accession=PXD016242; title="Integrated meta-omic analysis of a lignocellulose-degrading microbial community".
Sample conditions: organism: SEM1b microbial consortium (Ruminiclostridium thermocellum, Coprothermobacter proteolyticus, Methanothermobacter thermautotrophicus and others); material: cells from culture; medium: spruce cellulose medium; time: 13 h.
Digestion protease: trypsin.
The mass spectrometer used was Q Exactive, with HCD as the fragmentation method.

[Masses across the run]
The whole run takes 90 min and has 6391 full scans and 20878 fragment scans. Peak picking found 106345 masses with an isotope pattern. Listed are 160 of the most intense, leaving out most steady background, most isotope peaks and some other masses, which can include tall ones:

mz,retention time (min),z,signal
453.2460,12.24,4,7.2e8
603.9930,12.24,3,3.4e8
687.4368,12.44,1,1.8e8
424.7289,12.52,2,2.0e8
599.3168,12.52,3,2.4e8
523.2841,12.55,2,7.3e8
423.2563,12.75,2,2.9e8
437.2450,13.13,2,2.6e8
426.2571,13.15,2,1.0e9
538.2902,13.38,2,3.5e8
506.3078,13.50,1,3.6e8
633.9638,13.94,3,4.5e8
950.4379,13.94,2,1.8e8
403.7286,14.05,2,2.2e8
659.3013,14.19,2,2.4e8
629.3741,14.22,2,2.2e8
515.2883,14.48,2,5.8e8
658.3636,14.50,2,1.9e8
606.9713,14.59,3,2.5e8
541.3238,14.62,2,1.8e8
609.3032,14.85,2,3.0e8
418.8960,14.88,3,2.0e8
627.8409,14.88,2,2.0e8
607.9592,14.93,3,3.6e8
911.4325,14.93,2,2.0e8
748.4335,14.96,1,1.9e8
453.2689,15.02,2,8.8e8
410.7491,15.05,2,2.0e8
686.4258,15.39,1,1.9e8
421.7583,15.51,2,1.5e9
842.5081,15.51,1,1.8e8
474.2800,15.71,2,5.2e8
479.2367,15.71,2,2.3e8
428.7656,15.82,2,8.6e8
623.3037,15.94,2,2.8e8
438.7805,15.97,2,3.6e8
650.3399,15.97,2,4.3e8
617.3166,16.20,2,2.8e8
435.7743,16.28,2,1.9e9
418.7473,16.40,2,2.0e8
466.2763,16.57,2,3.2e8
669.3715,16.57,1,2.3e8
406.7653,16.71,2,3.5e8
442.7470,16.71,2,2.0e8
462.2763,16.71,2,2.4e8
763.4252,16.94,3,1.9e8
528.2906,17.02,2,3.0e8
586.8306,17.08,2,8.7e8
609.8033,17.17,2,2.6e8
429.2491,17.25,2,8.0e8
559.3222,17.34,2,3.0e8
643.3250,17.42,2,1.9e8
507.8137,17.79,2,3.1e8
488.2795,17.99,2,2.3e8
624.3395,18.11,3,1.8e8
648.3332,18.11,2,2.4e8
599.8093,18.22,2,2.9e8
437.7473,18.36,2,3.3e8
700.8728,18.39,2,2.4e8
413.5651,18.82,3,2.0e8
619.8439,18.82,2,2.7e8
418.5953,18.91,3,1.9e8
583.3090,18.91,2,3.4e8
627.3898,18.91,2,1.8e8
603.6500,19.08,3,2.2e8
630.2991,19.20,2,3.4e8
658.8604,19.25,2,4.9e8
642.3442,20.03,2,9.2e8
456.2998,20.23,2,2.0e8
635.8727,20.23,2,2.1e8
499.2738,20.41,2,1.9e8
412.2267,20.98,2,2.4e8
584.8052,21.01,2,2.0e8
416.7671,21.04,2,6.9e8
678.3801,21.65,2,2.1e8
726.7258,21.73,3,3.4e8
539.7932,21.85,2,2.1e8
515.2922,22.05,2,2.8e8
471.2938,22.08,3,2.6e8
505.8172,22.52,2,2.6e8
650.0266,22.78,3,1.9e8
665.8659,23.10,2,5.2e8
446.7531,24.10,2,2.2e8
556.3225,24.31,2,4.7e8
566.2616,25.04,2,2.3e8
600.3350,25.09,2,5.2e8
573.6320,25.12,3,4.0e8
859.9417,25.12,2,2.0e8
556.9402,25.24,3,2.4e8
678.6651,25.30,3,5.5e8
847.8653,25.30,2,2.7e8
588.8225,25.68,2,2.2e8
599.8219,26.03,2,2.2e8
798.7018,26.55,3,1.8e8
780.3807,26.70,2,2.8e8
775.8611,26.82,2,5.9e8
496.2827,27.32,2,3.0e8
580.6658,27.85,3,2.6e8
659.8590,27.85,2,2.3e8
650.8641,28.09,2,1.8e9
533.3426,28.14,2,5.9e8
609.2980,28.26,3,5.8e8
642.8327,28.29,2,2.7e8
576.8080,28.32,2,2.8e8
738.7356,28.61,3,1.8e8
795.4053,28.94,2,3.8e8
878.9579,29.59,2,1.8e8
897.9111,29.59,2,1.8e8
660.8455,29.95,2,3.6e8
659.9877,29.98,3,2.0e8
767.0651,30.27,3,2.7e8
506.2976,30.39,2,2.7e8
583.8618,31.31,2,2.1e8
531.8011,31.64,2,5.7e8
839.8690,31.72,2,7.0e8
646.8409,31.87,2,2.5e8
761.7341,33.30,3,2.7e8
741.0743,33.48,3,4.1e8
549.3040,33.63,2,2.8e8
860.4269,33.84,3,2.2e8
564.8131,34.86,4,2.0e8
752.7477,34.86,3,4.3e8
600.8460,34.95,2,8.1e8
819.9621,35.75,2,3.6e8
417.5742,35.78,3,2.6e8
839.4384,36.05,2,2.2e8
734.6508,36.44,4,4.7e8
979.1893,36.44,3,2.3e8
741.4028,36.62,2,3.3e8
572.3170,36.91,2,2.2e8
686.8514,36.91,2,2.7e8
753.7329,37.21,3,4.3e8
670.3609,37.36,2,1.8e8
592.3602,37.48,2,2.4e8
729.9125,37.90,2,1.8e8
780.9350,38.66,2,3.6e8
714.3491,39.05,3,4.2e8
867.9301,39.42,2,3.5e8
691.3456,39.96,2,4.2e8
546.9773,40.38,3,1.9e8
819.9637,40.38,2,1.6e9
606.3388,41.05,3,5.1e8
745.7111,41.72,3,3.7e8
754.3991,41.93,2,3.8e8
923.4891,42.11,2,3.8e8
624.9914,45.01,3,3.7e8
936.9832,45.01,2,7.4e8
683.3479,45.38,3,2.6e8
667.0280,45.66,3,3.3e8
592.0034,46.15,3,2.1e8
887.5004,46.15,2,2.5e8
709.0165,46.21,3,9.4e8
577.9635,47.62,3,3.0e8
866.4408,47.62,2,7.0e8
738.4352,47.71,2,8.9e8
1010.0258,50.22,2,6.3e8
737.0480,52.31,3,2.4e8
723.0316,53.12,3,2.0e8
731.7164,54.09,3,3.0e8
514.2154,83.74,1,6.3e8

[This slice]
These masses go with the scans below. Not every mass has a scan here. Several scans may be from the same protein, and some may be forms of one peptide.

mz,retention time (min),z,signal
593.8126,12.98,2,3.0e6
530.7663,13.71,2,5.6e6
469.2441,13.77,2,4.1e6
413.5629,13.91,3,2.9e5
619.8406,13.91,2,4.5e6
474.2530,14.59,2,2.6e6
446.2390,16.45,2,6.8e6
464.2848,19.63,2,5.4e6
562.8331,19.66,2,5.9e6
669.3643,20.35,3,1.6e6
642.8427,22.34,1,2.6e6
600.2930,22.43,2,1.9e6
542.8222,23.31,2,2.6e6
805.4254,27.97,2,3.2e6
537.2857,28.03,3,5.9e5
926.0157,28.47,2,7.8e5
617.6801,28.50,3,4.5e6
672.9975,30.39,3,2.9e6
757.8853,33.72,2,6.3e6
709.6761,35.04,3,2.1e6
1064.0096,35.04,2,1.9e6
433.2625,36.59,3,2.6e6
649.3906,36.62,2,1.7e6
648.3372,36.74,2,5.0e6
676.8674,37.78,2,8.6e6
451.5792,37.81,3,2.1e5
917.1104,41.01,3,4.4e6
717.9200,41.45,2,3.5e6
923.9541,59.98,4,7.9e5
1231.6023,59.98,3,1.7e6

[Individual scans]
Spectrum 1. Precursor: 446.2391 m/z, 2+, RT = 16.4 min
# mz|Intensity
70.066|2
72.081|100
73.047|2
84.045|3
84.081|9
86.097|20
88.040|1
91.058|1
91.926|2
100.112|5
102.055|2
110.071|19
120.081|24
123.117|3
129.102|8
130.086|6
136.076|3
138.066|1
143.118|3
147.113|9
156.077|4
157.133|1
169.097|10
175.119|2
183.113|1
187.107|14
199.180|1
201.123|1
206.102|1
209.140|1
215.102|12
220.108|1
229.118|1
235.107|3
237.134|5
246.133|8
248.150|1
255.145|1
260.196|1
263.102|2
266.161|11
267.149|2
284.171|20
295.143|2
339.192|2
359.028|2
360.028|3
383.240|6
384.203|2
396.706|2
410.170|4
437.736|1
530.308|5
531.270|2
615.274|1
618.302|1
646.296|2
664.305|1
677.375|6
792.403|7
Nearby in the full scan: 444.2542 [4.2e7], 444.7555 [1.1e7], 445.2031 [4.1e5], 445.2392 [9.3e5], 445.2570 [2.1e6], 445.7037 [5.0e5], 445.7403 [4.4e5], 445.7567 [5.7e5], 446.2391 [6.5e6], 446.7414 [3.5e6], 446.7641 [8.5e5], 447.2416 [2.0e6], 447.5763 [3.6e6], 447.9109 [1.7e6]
Rank 1: VDFFVHK
Reliability: very high
Alternative assignments: none close
Source protein: D-alanine--D-alanine ligase (ddl, A3DGS7, Acetivibrio thermocellus)
Peak labels:
72.081: Imm-V
120.081: Imm-F
284.171: y2+
110.071: Imm-H
187.107: a2+
215.102: b2+
266.161: y2-H2O+
147.113: y1+
84.081: Imm-K-NH3
129.102: y1-H2O+
792.403: y6+
677.375: y5+
383.240: y3+
130.086: y1-NH3+
237.134: VH internal
530.308: y4+
410.170: DFF internal
235.107: DF-CO internal
339.192: y5++
263.102: DF internal
295.143: FF internal
267.149: FF-CO internal
384.203: FVH internal
396.706: y6++
531.270: FFVH internal
88.040: Imm-D
209.140: VH-CO internal

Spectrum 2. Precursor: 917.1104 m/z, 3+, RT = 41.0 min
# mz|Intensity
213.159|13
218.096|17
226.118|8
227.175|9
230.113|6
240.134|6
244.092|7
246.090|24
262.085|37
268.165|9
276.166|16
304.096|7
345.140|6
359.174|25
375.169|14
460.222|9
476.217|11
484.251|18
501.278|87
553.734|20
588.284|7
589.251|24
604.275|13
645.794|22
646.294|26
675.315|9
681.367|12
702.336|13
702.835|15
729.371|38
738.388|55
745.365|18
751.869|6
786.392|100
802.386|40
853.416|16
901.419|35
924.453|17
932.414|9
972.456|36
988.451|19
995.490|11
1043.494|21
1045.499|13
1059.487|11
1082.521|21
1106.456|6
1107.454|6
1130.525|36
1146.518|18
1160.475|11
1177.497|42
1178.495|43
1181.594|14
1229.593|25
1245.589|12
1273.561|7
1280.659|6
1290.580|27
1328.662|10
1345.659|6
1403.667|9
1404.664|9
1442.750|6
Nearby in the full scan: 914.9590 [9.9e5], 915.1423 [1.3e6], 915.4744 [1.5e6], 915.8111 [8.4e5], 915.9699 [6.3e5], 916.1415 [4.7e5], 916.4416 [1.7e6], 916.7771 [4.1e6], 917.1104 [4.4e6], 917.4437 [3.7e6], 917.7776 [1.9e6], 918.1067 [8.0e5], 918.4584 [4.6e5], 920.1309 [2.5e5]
Rank 1: no reliable match

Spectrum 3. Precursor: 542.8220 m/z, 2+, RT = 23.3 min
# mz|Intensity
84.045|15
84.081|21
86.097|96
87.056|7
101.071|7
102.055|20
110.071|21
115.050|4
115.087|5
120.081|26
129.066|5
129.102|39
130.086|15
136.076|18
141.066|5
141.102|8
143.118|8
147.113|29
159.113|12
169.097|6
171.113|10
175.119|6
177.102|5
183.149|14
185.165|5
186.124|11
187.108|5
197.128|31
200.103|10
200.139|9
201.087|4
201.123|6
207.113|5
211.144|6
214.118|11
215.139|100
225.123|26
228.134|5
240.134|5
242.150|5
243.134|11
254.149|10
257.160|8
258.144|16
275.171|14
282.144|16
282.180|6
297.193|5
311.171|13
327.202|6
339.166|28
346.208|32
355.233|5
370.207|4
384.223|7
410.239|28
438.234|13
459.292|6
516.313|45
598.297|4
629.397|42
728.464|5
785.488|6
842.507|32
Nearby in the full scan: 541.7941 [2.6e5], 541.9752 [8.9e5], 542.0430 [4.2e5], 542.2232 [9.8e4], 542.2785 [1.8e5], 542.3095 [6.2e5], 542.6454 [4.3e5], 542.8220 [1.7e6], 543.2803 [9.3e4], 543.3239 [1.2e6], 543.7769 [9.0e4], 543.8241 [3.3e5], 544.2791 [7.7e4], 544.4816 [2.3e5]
Rank 1: ELGGVLGIAQK
Reliability: very high
Alternative assignments: none close
Source protein: Cysteine--tRNA ligase (cysS, A3DH43, Acetivibrio thermocellus)
Peak labels:
215.139: a2+
86.097: Imm-L/I
516.313: y5+
629.397: y6+
129.102: y1-H2O+
842.507: y9+
346.208: y3+
147.113: y1+
339.166: b4-H2O+
225.123: b2-H2O+
84.081: Imm-K-NH3
102.055: a1+
282.144: b3-H2O+
258.144: y2-NH3+
84.045: Imm-E-H2O
130.086: y1-NH3+
275.171: y2+
438.234: b5-H2O+
214.118: GGV internal
243.134: b2+
171.113: LG internal
200.103: AQ internal
257.160: y2-H2O+
143.118: LG-CO internal
87.056: GG-CO internal
101.071: Imm-Q
459.292: y4+
327.202: LGGV internal
785.488: y8+
228.134: LGG internal
728.464: y7+
355.233: LGIA internal
242.150: GIA internal
370.207: GIAQ internal
115.050: GG internal

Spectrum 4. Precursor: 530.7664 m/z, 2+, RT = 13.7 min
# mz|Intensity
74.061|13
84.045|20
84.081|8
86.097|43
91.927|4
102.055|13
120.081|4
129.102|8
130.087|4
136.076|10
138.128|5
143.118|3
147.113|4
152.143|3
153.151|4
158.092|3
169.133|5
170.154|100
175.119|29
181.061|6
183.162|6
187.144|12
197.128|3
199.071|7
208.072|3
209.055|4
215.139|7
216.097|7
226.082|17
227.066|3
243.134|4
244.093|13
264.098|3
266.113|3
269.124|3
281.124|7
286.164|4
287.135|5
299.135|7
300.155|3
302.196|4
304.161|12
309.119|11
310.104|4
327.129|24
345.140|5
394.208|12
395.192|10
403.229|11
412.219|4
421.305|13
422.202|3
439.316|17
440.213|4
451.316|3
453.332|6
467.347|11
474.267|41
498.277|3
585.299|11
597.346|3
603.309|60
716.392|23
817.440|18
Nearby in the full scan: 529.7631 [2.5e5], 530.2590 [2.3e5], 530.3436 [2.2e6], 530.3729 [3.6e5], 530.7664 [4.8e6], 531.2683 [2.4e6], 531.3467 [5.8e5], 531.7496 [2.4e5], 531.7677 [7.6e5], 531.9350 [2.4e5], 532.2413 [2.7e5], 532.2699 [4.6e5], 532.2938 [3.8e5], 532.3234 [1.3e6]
Rank 1: ENTLEAVER
Reliability: very high
Alternative assignments: none close
Source protein: LL-diaminopimelate aminotransferase (dapL, A3DK17, Acetivibrio thermocellus)
Peak labels:
603.309: y5+
86.097: Imm-L/I
474.267: y4+
175.119: y1+
327.129: b3-H2O+
716.392: y6+
84.045: Imm-E-H2O
817.440: y7+
226.082: b2-H2O+
74.061: Imm-T
102.055: a1+
244.093: b2+
187.144: TL-CO internal
304.161: y2+
403.229: y3+
585.299: y5-H2O+
216.097: a2+
215.139: TL internal
345.140: b3+
287.135: y2-NH3+
243.134: LE internal
440.213: b4-H2O+
227.066: b2-NH3+
197.128: TL-H2O internal
158.092: y1-NH3+
300.155: EAV internal

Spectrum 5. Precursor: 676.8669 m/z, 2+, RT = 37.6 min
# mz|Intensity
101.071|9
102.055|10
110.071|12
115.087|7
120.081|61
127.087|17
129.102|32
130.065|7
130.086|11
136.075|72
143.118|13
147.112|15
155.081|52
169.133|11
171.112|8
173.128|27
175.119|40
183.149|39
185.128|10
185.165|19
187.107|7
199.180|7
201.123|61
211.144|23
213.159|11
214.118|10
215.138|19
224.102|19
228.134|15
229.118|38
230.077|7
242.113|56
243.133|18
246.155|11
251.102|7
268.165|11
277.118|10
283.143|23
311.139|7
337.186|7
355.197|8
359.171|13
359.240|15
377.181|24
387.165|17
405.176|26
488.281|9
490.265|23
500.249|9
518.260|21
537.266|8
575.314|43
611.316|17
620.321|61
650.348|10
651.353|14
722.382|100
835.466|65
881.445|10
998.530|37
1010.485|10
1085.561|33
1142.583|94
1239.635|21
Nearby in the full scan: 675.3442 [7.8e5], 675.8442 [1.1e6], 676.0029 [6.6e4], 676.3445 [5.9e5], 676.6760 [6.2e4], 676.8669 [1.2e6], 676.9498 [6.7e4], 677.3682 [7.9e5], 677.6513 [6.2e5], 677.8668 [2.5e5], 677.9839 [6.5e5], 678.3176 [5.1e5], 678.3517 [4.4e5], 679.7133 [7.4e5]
Rank 1: LPGSYLFSEIAR
Reliability: very high
Alternative assignments: none close
Source protein: LL-diaminopimelate aminotransferase (dapL, A3DK17, Acetivibrio thermocellus)
Peak labels:
722.382: y6+
1142.583: y10+
136.075: Imm-Y
835.466: y7+
120.081: Imm-F
620.321: y11++
242.113: PGS internal
155.081: PG internal
575.314: y5+
175.119: y1+
183.149: a2+
998.530: y8+
1085.561: y9+
405.176: PGSY internal
490.265: a5+
211.144: b2+
518.260: b5+
1239.635: y11+
224.102: PGS-H2O internal
215.138: EI-CO internal
243.133: EI internal
127.087: PG-CO internal
611.316: y11-H2O++
359.240: y3+
268.165: b3+
246.155: y2+
185.128: IA internal
102.055: Imm-E
500.249: b5-H2O+
488.281: y4+
355.197: b4+
251.102: SY internal
337.186: b4-H2O+

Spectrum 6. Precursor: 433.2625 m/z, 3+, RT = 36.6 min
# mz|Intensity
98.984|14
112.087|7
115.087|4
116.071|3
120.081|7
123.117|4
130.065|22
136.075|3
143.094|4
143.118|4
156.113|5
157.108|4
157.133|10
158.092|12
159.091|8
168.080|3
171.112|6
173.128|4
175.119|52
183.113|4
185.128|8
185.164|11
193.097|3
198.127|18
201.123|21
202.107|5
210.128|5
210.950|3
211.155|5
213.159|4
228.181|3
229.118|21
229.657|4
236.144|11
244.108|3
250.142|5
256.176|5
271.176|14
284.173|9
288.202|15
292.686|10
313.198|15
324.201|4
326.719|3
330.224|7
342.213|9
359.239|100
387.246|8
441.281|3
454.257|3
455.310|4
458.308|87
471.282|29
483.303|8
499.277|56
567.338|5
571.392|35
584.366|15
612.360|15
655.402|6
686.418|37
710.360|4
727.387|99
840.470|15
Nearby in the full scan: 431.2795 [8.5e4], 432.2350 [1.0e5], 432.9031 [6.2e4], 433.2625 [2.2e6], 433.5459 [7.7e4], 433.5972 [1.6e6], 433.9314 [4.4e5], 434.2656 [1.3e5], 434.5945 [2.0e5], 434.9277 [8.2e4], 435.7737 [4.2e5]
Rank 1: RVGWLDLVALR
Reliability: very high
Alternative assignments: none close
Source protein: Adenylosuccinate synthetase (purA, B5Y8A7, Coprothermobacter proteolyticus)
Peak labels:
359.239: y3+
727.387: b6+
458.308: y4+
499.277: b4+
175.119: y1+
686.418: y6+
571.392: y5+
471.282: a4+
229.118: LD internal
201.123: LD-CO internal
612.360: b5+
840.470: b7+
313.198: b3+
288.202: y2+
584.366: a5+
271.176: y2-NH3+
158.092: y1-NH3+
185.164: LV-CO internal
157.133: AL-CO internal
342.213: y3-NH3+
159.091: Imm-W
185.128: AL internal
112.087: Imm-R-NH3
120.081: b2-NH3++
171.112: VA internal
256.176: b2+
250.142: b4++
710.360: b6-NH3+
157.108: y1-H2O+
143.118: VA-CO internal
229.657: y4++
213.159: LV internal
228.181: a2+
441.281: y4-NH3+
244.108: GW internal

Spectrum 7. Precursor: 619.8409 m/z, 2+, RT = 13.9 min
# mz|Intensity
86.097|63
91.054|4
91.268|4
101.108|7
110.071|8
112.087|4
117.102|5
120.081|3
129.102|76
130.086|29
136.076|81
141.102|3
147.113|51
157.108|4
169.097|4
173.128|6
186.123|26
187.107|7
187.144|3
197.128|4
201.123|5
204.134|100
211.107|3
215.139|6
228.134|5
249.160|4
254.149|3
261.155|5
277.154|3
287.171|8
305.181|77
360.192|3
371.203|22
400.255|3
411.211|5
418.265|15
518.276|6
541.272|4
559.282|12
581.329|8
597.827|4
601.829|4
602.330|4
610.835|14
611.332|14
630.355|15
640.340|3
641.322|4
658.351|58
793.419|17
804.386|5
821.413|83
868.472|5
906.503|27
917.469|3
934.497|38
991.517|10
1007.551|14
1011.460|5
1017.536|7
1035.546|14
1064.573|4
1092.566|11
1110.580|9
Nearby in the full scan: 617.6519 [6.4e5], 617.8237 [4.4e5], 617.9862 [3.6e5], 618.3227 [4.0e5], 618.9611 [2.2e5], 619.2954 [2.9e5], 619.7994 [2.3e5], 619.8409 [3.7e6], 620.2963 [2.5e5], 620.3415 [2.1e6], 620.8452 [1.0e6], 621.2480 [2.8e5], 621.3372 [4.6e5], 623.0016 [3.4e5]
Rank 1: RVDTSVYLTGK
Reliability: very high
Alternative assignments: none close
Source protein: Basic membrane protein family protein (COPRO5265_0859, B5Y8V0, Coprothermobacter proteolyticus)
Peak labels:
204.134: y2+
821.413: b7+
136.076: Imm-Y
305.181: y3+
129.102: y1-H2O+
86.097: Imm-L/I
658.351: b6+
147.113: y1+
934.497: b8+
130.086: y1-NH3+
906.503: a8+
186.123: y2-H2O+
371.203: b3+
793.419: a7+
418.265: y4+
630.355: a6+
611.332: precursor-NH3++
1035.546: b9+
1007.551: a9+
610.835: precursor-H2O++
559.282: b5+
1092.566: b10+
287.171: y3-H2O+
581.329: y5+
1017.536: b9-H2O+
101.108: Imm-K
187.107: y2-NH3+
518.276: b9++
215.139: LT internal
804.386: b7-NH3+
868.472: y8+
411.211: b7++
249.160: YL-CO internal
541.272: b5-H2O+
112.087: Imm-R-NH3
641.322: b6-NH3+
1064.573: a10+
197.128: LT-H2O internal
917.469: b8-NH3+
187.144: LT-CO internal
400.255: y4-H2O+
277.154: YL internal
640.340: b6-H2O+

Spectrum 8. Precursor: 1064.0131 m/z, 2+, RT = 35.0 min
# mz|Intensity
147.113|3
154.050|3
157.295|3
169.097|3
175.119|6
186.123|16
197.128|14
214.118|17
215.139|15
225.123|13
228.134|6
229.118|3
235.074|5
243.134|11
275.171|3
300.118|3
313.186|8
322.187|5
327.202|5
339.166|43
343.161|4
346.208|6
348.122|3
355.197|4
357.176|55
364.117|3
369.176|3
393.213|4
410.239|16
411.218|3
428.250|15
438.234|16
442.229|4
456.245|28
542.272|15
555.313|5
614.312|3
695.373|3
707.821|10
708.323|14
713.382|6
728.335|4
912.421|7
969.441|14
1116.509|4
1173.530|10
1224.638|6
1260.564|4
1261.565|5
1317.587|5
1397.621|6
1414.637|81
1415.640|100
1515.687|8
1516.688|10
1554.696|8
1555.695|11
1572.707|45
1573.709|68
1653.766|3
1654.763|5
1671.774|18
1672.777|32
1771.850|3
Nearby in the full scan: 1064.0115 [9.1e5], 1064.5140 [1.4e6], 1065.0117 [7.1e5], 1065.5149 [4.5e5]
Rank 1: EINVVGTPGSGFGPSGEGYFR
Reliability: very high
Alternative assignments: none close
Source protein: LL-diaminopimelate aminotransferase (dapL, A3DK17, Acetivibrio thermocellus)
Peak labels:
1415.640: y14+ M+1
1414.637: y14+
1573.709: y16+ M+1
357.176: b3+
1572.707: y16+
339.166: b3-H2O+
1672.777: y17+ M+1
456.245: b4+
1671.774: y17+
214.118: NV internal
186.123: NV-CO internal
438.234: b4-H2O+
542.272: y4+
428.250: a4+
215.139: a2+
708.323: y14++ M+1
969.441: y9+
225.123: b2-H2O+
243.134: b2+
1555.695: y16-H2O+ M+1
1516.688: y15+ M+1
707.821: y14++
1173.530: y11+
1554.696: y16-H2O+
1515.687: y15+
313.186: NVV internal
912.421: y8+
175.119: y1+
228.134: IN internal
1397.621: y14-NH3+
713.382: b7+
1261.565: y12+ M+1
1317.587: y13+
555.313: b5+
1654.763: y17-H2O+ M+1
327.202: INV internal
322.187: y2+
355.197: VGTP internal
1116.509: y10+
1260.564: y12+
728.335: y6+
343.161: TPGS internal
1653.766: y17-H2O+
695.373: b7-H2O+

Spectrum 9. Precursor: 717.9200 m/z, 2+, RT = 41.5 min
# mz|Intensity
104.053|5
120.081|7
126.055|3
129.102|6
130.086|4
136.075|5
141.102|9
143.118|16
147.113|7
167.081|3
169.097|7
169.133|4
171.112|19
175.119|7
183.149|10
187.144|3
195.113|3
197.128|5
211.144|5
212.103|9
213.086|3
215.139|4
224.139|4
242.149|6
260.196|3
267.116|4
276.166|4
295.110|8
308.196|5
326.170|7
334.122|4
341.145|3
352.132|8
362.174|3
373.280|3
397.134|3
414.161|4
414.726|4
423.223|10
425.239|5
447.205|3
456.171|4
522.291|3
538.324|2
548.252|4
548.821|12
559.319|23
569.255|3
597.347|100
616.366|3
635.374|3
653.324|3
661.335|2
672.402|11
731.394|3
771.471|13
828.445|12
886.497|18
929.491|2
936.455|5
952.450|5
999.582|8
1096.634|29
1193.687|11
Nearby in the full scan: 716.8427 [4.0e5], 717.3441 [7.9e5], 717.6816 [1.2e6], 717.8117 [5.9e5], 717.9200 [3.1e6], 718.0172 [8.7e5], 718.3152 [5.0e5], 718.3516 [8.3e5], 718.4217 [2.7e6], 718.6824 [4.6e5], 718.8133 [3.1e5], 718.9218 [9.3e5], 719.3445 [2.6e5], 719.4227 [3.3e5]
Rank 1: unknown
A peptide near this m/z would explain some peaks: LTM(+15.99)WIM(+15.99)PNSDTPDQDLLK, charge 3, m/z 717.34; its peaks: y1+ 147.113, b2+ 215.139, y2+ 260.196, b3+ 362.174, y3+ 373.280, b4+ 548.252, y5+ 616.366, b5+ 661.335, y6+ 731.394, y7+ 828.445, y8+ 929.491

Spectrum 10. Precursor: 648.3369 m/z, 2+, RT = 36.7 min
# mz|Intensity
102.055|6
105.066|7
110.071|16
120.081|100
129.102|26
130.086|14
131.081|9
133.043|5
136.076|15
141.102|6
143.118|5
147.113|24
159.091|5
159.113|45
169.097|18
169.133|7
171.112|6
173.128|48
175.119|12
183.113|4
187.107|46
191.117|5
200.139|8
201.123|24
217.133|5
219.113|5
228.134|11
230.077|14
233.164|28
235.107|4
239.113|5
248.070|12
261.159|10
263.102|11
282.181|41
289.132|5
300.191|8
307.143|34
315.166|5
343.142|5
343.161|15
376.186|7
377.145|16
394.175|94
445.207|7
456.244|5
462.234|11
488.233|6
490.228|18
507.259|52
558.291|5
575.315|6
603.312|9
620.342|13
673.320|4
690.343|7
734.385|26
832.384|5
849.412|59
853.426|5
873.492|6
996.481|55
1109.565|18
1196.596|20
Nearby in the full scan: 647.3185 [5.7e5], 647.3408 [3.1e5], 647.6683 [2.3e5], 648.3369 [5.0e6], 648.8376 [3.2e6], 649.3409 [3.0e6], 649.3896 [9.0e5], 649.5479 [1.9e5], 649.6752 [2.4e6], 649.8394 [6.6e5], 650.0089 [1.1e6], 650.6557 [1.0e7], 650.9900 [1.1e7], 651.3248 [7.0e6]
Rank 1: VSLFDNIISC(+57.02)K
Reliability: very high
Alternative assignments: none close
Source protein: D-alanine--D-alanine ligase (ddl, A3DGS7, Acetivibrio thermocellus)
Peak labels:
120.081: Imm-F
394.175: y3+
849.412: y7+
996.481: y8+
507.259: y4+
173.128: SL-CO internal
187.107: b2+
159.113: a2+
282.181: b3-H2O+
307.143: y2+
233.164: LF-CO internal
734.385: y6+
129.102: y1-H2O+
147.113: y1+
201.123: SL internal
1196.596: y10+
1109.565: y9+
169.097: b2-H2O+
490.228: y4-NH3+
377.145: y3-NH3+
343.161: DNI internal
230.077: DN internal
130.086: y1-NH3+
620.342: y5+
248.070: SC(+57.02) internal
228.134: NI internal
263.102: FD internal
261.159: LF internal
603.312: y5-NH3+
200.139: NI-CO internal
300.191: b3+
376.186: LFD internal
456.244: DNII internal
133.043: Imm-C(cam)
832.384: y7-NH3+
289.132: y2-H2O+
235.107: FD-CO internal
183.113: SL-H2O internal

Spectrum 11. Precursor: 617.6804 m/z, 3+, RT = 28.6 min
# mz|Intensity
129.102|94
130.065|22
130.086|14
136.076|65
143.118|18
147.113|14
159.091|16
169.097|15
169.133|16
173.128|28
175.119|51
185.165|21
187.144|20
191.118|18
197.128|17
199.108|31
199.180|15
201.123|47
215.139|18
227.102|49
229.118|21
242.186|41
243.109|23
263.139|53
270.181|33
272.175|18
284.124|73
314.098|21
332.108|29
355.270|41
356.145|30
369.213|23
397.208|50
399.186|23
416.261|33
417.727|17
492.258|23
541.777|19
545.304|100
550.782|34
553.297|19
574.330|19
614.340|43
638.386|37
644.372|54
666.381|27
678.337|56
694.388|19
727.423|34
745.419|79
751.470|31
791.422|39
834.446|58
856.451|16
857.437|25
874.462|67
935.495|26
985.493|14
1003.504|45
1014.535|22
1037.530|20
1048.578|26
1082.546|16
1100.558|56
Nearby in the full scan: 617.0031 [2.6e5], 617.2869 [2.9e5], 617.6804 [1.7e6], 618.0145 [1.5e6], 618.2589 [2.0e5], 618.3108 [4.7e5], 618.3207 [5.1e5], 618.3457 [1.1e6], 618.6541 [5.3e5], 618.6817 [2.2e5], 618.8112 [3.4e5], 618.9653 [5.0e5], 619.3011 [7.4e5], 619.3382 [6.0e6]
Rank 1: IKIPADLPEETVEQIR
Reliability: very high
Alternative assignments: none close
Source protein: D-alanine--D-alanine ligase (ddl, A3DGS7, Acetivibrio thermocellus)
Peak labels:
545.304: y4+
745.419: y6+
284.124: PAD internal
874.462: y7+
1100.558: y9+
644.372: y5+
175.119: y1+
397.208: IPAD internal
1003.504: y8+
242.186: b2+
355.270: b3+
638.386: b6+
550.782: y9++
416.261: y3+
751.470: b7+
356.145: PEE internal
857.437: y7-NH3+
541.777: y9-H2O++
169.133: b3-H2O++
856.451: y7-H2O+
1082.546: y9-H2O+
985.493: y8-H2O+

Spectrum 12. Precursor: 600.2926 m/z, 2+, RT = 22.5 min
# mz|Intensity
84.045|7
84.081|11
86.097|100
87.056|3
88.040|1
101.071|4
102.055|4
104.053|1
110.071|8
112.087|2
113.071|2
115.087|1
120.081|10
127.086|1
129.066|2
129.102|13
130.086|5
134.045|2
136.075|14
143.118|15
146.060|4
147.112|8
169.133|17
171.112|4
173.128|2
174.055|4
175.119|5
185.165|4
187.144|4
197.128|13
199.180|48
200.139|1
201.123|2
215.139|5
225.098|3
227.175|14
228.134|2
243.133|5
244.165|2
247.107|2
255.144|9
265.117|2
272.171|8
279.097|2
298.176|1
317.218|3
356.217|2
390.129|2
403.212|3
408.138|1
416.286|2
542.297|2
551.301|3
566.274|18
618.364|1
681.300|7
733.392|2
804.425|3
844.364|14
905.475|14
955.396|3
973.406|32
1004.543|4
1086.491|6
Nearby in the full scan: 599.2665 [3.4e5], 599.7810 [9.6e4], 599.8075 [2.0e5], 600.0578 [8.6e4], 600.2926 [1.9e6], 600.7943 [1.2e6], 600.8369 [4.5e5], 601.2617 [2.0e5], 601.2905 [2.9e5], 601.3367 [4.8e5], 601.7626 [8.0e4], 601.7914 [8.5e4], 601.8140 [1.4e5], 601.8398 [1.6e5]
Rank 1: IIEYDYMPR
Reliability: very high
Alternative assignments: none close
Source protein: LL-diaminopimelate aminotransferase (dapL, A3DK17, Acetivibrio thermocellus)
Peak labels:
86.097: Imm-L/I
199.180: a2+
973.406: y7+
566.274: y4+
844.364: y6+
136.075: Imm-Y
227.175: b2+
255.144: y2-NH3+
272.171: y2+
681.300: y5+
84.045: Imm-E-H2O
1086.491: y8+
175.119: y1+
215.139: IE-CO internal
243.133: IE internal
102.055: Imm-E
403.212: y3+
955.396: y7-H2O+
356.217: b3+
279.097: YD internal
390.129: EYD-H2O internal
112.087: Imm-R-NH3
88.040: Imm-D
104.053: Imm-M
408.138: EYD internal

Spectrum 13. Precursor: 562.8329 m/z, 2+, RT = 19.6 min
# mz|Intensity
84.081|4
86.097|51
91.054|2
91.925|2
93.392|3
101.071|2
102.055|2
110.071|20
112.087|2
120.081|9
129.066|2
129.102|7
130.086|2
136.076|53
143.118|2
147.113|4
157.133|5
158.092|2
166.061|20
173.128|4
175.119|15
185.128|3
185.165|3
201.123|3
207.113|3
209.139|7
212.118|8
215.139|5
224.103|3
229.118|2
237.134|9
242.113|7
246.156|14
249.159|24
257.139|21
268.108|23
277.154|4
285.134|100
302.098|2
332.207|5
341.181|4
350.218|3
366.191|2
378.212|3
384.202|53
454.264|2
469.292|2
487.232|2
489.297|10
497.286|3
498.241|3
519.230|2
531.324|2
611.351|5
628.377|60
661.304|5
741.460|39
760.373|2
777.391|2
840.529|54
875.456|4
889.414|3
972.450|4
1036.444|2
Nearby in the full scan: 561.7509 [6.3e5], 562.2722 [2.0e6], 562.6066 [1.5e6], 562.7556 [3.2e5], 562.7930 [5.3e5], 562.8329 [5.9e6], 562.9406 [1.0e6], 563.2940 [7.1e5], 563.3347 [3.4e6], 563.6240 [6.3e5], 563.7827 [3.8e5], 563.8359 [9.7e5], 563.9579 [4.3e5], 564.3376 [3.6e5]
Rank 1: FHVIPSGVLR
Reliability: very high
Alternative assignments: none close
Source protein: Adenylosuccinate synthetase (purA, B5Y8A7, Coprothermobacter proteolyticus)
Peak labels:
285.134: b2+
628.377: y6+
840.529: y8+
384.202: b3+
86.097: Imm-L/I
741.460: y7+
257.139: a2+
110.071: Imm-H
175.119: y1+
489.297: y9++
237.134: HV internal
120.081: Imm-F
209.139: HV-CO internal
242.113: PSG internal
611.351: y6-NH3+
341.181: PSGV internal
224.103: PSG-H2O internal
350.218: HVI internal
497.286: b4+
158.092: y1-NH3+
112.087: Imm-R-NH3
531.324: y5+
366.191: b3-H2O+
454.264: PSGVL internal
469.292: a4+
Looks chimeric with: YIATSIM(+15.99)EVYHDAR, charge 3, m/z 562.27; its peaks: y2+ 246.156, b2+ 277.154, y4+ 498.241, y5+ 661.304, y6+ 760.373, y7+ 889.414, y8+ 1036.444

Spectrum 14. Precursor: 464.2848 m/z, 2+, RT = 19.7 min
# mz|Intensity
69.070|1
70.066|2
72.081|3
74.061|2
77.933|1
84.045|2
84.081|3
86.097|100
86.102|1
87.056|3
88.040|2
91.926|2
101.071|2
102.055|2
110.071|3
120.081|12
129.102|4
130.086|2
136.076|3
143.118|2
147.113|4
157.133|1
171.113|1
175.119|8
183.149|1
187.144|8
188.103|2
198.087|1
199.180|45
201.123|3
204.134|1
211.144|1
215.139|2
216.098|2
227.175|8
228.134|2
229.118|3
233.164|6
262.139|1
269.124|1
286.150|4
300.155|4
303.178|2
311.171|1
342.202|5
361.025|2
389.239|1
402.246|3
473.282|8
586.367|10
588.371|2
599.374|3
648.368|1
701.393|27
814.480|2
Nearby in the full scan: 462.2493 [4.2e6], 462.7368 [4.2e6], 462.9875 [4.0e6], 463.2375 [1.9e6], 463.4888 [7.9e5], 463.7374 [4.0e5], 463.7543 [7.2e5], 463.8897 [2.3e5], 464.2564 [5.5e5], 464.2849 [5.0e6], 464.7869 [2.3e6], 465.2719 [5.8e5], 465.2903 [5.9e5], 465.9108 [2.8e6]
Rank 1: LIDLAVQR
Reliability: very high
Alternative assignments: none close
Source protein: D-alanine--D-alanine ligase (ddl, A3DGS7, Acetivibrio thermocellus)
Peak labels:
86.097: Imm-L/I
199.180: a2+
701.393: y6+
586.367: y5+
473.282: y4+
227.175: b2+
175.119: y1+
342.202: b3+
300.155: DLA internal
286.150: y2-NH3+
72.081: Imm-V
229.118: ID internal
402.246: y3+
201.123: ID-CO internal
101.071: Imm-Q
814.480: y7+
303.178: y2+
228.134: VQ internal
84.045: Imm-Q-NH3
143.118: AV-CO internal
88.040: Imm-D
171.113: AV internal

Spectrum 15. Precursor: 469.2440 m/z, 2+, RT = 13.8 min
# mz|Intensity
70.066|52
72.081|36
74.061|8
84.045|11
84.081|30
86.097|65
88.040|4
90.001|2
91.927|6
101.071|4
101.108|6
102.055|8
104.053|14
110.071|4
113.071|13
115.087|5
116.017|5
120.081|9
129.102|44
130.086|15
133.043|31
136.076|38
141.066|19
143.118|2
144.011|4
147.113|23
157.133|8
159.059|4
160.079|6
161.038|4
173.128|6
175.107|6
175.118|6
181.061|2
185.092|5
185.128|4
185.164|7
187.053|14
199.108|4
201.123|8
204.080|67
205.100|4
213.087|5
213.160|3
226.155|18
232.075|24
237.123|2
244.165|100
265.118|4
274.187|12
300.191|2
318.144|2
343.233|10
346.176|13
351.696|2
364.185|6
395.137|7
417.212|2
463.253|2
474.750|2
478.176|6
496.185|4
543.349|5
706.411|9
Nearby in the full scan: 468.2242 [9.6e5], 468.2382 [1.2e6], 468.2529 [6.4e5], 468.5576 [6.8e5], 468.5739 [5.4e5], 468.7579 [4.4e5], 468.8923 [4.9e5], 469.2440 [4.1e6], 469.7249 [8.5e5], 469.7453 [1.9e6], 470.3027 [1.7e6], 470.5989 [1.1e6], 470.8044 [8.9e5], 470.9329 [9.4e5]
Rank 1: C(+57.02)AYTVVPK
Reliability: very high
Alternative assignments: none close
Source protein: LL-diaminopimelate aminotransferase (dapL, A3DK17, Acetivibrio thermocellus)
Peak labels:
244.165: y2+
204.080: a2+
70.066: Imm-P
129.102: y1-H2O+
136.076: Imm-Y
72.081: Imm-V
133.043: a1+
84.081: Imm-K-NH3
232.075: b2+
147.113: y1+
226.155: y2-H2O+
130.086: y1-NH3+
346.176: YTV-H2O internal
343.233: y3+
706.411: y6+
74.061: Imm-T
201.123: TV internal
395.137: b3+
364.185: YTV internal
478.176: b4-H2O+
101.108: Imm-K
173.128: TV-CO internal
543.349: y5+
265.118: YT internal
496.185: b4+
463.253: YTVV internal
300.191: TVV internal
237.123: YT-CO internal

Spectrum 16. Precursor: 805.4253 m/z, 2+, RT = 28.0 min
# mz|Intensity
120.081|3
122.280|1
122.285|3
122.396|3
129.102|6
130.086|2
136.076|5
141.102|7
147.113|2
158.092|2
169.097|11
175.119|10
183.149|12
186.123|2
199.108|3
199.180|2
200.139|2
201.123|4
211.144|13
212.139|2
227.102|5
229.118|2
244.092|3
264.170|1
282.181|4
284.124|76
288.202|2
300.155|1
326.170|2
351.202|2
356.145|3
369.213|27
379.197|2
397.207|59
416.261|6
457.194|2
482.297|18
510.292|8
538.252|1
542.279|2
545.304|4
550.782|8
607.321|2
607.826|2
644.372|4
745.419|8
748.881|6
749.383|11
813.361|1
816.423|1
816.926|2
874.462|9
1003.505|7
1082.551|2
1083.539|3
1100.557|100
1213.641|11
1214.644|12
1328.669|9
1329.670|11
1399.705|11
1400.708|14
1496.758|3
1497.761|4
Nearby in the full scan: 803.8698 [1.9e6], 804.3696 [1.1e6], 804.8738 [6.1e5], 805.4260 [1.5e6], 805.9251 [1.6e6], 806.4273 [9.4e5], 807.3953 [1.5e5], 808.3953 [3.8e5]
Relative to scan 11, this peptide measures about 241.18 Da lighter. Shared peaks include scan 11's y3+, y4+, y5+, y6+, y7+, y8+, y9+ and y9++. Moved by the same mass: scan 11's b6+ to 397.207 (b4+ here), b7+ to 510.292 (b5+ here).
Rank 1: IPADLPEETVEQIR
Reliability: very high
Alternative assignments: none close
Source protein: D-alanine--D-alanine ligase (ddl, A3DGS7, Acetivibrio thermocellus)
Peak labels:
1100.557: y9+
284.124: PAD internal
397.207: b4+
369.213: a4+
482.297: a5+
1400.708: y12+ M+1
211.144: b2+
183.149: a2+
1214.644: y10+ M+1
1329.670: y11+ M+1
1399.705: y12+
1213.641: y10+
749.383: y13++ M+1
169.097: PA internal
175.119: y1+
874.462: y7+
1328.669: y11+
745.419: y6+
550.782: y9++
510.292: b5+
141.102: PA-CO internal
1003.505: y8+
748.881: y13++
416.261: y3+
227.102: PE internal
545.304: y4+
282.181: b3+
201.123: TV internal
644.372: y5+
1497.761: y13+ M+1
1083.539: y9-NH3+
1496.758: y13+
356.145: PEE internal
199.108: PE-CO internal
229.118: DL internal
326.170: DLP internal
288.202: y2+
1082.551: y9-H2O+
379.197: b4-H2O+
457.194: PEET internal
607.826: y10++ M+1
158.092: y1-NH3+
607.321: y10++
264.170: b3-H2O+
300.155: ADL internal

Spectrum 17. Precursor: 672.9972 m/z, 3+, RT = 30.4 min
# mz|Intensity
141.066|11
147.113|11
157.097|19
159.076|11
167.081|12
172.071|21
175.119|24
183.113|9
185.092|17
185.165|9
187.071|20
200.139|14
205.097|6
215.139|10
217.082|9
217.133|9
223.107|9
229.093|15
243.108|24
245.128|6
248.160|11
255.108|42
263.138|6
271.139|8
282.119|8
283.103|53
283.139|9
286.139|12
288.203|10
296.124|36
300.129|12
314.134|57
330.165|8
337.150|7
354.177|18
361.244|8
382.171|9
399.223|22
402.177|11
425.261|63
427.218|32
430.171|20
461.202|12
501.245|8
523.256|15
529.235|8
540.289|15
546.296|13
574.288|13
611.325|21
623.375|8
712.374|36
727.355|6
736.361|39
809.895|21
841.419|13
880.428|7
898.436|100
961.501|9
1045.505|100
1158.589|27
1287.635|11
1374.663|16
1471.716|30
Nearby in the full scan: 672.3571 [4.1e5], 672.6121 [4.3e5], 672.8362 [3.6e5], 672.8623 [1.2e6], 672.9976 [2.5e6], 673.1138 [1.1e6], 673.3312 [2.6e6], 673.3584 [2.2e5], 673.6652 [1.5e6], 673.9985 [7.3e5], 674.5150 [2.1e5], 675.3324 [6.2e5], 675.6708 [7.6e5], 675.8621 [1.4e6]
Rank 1: VGNGAFPSE(+14.02)VFGETADHIR
Reliability: low
Alternative assignments: none close
Source protein: Adenylosuccinate synthetase (purA, B5Y8A7, Coprothermobacter proteolyticus), if the peptide is right
Peak labels:
898.436: y8+
1045.505: y9+
425.261: y3+
736.361: y13++
712.374: y6+
427.218: PSE(+14.02)V internal
1471.716: y13+
175.119: y1+
243.108: NGA internal
172.071: GN internal
611.325: y5+
809.895: y14++
187.071: GE internal
157.097: b2+
185.092: PS internal
1374.663: y12+
523.256: y9++
540.289: y4+
229.093: GNG internal
574.288: PSE(+14.02)VF internal
841.419: y7+
167.081: PS-H2O internal
300.129: GNGA internal
159.076: GE-CO internal
1287.635: y11+
288.203: y2+
217.133: FP-CO internal
382.171: b5-NH3+
330.165: SE(+14.02)V internal
271.139: b3+
529.235: b6-NH3+
880.428: y8-H2O+
205.097: FG internal
245.128: FP internal
727.355: y13-H2O++

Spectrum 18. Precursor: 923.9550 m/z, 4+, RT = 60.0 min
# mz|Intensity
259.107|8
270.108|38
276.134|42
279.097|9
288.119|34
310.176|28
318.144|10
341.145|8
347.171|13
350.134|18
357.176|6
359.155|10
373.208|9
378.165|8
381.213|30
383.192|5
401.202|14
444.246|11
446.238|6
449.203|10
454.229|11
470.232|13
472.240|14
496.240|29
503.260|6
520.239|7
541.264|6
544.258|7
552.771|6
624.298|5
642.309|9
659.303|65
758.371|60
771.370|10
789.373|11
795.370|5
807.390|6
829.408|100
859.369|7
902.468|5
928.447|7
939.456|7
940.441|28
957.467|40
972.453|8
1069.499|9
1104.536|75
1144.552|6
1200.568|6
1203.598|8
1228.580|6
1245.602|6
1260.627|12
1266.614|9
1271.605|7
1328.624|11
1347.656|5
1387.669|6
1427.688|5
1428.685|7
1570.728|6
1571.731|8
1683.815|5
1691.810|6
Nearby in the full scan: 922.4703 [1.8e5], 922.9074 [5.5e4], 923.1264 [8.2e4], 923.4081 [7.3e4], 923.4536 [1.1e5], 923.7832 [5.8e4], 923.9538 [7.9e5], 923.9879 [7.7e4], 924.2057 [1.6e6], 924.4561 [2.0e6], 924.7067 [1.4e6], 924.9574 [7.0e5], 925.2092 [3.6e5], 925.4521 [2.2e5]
Rank 1: GTEIASTFLNQGADIIYHASGASGAGVFQAVYDAYK
Reliability: high
Alternative assignments: none close
Source protein: Basic membrane protein family protein (COPRO5265_0859, B5Y8V0, Coprothermobacter proteolyticus)
Peak labels:
829.408: y7+
1104.536: y9+
659.303: y5+
758.371: y6+
276.134: FQ internal
957.467: y8+
270.108: b3-H2O+
288.119: b3+
381.213: y3+
496.240: y4+
940.441: y8-NH3+
310.176: y2+
350.134: YDA internal
472.240: b5+
401.202: b4+
470.232: y8-H2O++
347.171: FQA internal
1260.627: y11+
454.229: b5-H2O+
789.373: b8-H2O+
444.246: a5+
449.203: AVYD internal
279.097: YD internal
373.208: a4+
642.309: b7-H2O+
1203.598: y10+
378.165: VYD internal
544.258: y9-NH3++
939.456: y8-H2O+
807.390: b8+
446.238: VFQA internal
1245.602: b26++
541.264: b6-H2O+
503.260: FLNQ internal
357.176: GADI internal
552.771: y9++
383.192: b4-H2O+
902.468: b9-H2O+

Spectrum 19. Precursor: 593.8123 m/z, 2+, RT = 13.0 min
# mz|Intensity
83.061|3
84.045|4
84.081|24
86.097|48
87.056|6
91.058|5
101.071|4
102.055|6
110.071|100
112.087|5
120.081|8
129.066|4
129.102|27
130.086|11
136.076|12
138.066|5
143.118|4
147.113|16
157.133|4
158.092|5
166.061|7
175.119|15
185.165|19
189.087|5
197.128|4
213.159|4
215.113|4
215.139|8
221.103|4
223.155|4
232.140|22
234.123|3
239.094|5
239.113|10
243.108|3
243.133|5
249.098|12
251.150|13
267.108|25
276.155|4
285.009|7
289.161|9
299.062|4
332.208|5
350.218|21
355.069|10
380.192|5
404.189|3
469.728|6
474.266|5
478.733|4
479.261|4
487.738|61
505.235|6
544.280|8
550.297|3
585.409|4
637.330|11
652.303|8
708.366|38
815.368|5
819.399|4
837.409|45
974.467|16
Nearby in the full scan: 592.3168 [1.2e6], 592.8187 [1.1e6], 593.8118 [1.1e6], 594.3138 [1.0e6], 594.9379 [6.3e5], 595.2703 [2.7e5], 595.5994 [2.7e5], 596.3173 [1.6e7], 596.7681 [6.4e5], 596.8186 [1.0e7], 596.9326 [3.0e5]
Rank 1: VLHEAYLEGR
Reliability: very high
Alternative assignments: none close
Source protein: Adenylosuccinate synthetase (purA, B5Y8A7, Coprothermobacter proteolyticus)
Peak labels:
110.071: Imm-H
487.738: y8++
86.097: Imm-L/I
837.409: y7+
708.366: y6+
267.108: HE internal
232.140: y2+
350.218: b3+
185.165: a2+
974.467: y8+
175.119: y1+
251.150: LH internal
136.076: Imm-Y
249.098: HE-H2O internal
637.330: y5+
239.113: HE-CO internal
215.139: LE-CO internal
544.280: y9++
102.055: Imm-E
380.192: LHE internal
474.266: y4+
158.092: y1-NH3+
243.133: LE internal
112.087: Imm-R-NH3
332.208: b3-H2O+
84.045: Imm-E-H2O
819.399: y7-H2O+
213.159: b2+
223.155: LH-CO internal
478.733: y8-H2O++
215.113: y2-NH3+
479.261: b4+
550.297: b5+

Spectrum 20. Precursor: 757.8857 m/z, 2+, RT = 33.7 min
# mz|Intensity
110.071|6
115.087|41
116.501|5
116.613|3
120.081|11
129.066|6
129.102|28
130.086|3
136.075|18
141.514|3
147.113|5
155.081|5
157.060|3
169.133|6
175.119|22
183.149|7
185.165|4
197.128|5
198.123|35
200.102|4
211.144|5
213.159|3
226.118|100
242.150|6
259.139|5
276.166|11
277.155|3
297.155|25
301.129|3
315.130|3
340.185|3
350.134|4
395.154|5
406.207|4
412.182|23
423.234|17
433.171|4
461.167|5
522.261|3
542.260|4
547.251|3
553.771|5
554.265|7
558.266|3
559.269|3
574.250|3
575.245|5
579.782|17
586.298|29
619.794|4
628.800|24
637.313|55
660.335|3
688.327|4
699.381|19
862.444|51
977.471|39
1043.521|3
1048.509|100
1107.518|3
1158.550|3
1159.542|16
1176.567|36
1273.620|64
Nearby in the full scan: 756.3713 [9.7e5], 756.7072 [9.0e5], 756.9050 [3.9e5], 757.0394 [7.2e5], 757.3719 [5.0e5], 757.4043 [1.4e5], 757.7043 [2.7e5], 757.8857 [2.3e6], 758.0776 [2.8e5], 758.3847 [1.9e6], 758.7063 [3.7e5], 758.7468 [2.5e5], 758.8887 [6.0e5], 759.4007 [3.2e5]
Rank 1: AGIPQADYLYFTR
Reliability: very high
Alternative assignments: none close
Source protein: D-alanine--D-alanine ligase (ddl, A3DGS7, Acetivibrio thermocellus)
Peak labels:
226.118: PQ internal
1048.509: y8+
1273.620: y10+
637.313: y10++
862.444: y6+
977.471: y7+
1176.567: y9+
198.123: PQ-CO internal
586.298: y4+
297.155: PQA internal
628.800: y10-NH3++
412.182: PQAD internal
175.119: y1+
699.381: y5+
136.075: Imm-Y
423.234: y3+
579.782: y9-H2O++
1159.542: y9-NH3+
276.166: y2+
120.081: Imm-F
183.149: IP-CO internal
129.066: b2+
242.150: b3+
259.139: y2-NH3+
575.245: PQADY internal
211.144: IP internal
200.102: QA internal
406.207: y3-NH3+
688.327: PQADYL internal
350.134: ADY internal
1158.550: y9-H2O+
315.130: QAD internal
277.155: YL internal

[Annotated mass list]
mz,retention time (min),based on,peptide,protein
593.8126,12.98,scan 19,VLHEAYLEGR,purA
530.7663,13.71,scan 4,ENTLEAVER,dapL
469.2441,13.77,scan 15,C(+57.02)AYTVVPK,dapL
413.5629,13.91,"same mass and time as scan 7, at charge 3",RVDTSVYLTGK,Basic membrane protein family protein (B5Y8V0)
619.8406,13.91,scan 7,RVDTSVYLTGK,Basic membrane protein family protein (B5Y8V0)
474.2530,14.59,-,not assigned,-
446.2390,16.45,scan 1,VDFFVHK,ddl
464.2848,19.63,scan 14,LIDLAVQR,ddl
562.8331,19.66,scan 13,FHVIPSGVLR,purA
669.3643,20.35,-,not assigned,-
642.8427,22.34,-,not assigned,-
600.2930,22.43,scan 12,IIEYDYMPR,dapL
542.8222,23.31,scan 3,ELGGVLGIAQK,cysS
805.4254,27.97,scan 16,IPADLPEETVEQIR,ddl
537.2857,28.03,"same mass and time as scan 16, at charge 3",IPADLPEETVEQIR,ddl
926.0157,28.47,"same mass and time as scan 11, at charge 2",IKIPADLPEETVEQIR,ddl
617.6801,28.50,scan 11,IKIPADLPEETVEQIR,ddl
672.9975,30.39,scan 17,VGNGAFPSE(+14.02)VFGETADHIR (uncertain),"purA, if the peptide is right"
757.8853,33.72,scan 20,AGIPQADYLYFTR,ddl
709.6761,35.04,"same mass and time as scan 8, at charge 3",EINVVGTPGSGFGPSGEGYFR,dapL
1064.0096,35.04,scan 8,EINVVGTPGSGFGPSGEGYFR,dapL
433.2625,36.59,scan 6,RVGWLDLVALR,purA
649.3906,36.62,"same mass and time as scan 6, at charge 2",RVGWLDLVALR,purA
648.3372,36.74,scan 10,VSLFDNIISC(+57.02)K,ddl
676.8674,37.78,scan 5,LPGSYLFSEIAR,dapL
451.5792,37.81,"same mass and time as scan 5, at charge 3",LPGSYLFSEIAR,dapL
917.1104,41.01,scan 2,not assigned,-
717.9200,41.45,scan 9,not assigned,-
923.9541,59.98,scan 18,GTEIASTFLNQGADIIYHASGASGAGVFQAVYDAYK,Basic membrane protein family protein (B5Y8V0)
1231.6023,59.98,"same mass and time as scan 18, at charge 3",GTEIASTFLNQGADIIYHASGASGAGVFQAVYDAYK,Basic membrane protein family protein (B5Y8V0)

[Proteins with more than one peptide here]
- Scans 1, 10, 11, 14, 16 and 20: 6 peptides of D-alanine--D-alanine ligase (ddl, A3DGS7, Acetivibrio thermocellus). These scans cover residues 81-91, 161-173, 280-295, 313-319 and 359-366 of its 376 residues.
- Scans 4, 5, 8, 12 and 15: 5 peptides of LL-diaminopimelate aminotransferase (dapL, A3DK17, Acetivibrio thermocellus). These scans cover residues 11-22, 85-93, 258-265, 368-388 and 396-404 of its 410 residues.
- Scans 6, 13 and 19: 3 peptides of Adenylosuccinate synthetase (purA, B5Y8A7, Coprothermobacter proteolyticus). These scans cover residues 54-63, 191-200 and 290-300 of its 406 residues. Scan 17 may belong here too.
- Scans 7 and 18: 2 peptides of Basic membrane protein family protein (COPRO5265_0859, B5Y8V0, Coprothermobacter proteolyticus). These scans cover residues 231-266 and 306-316 of its 383 residues.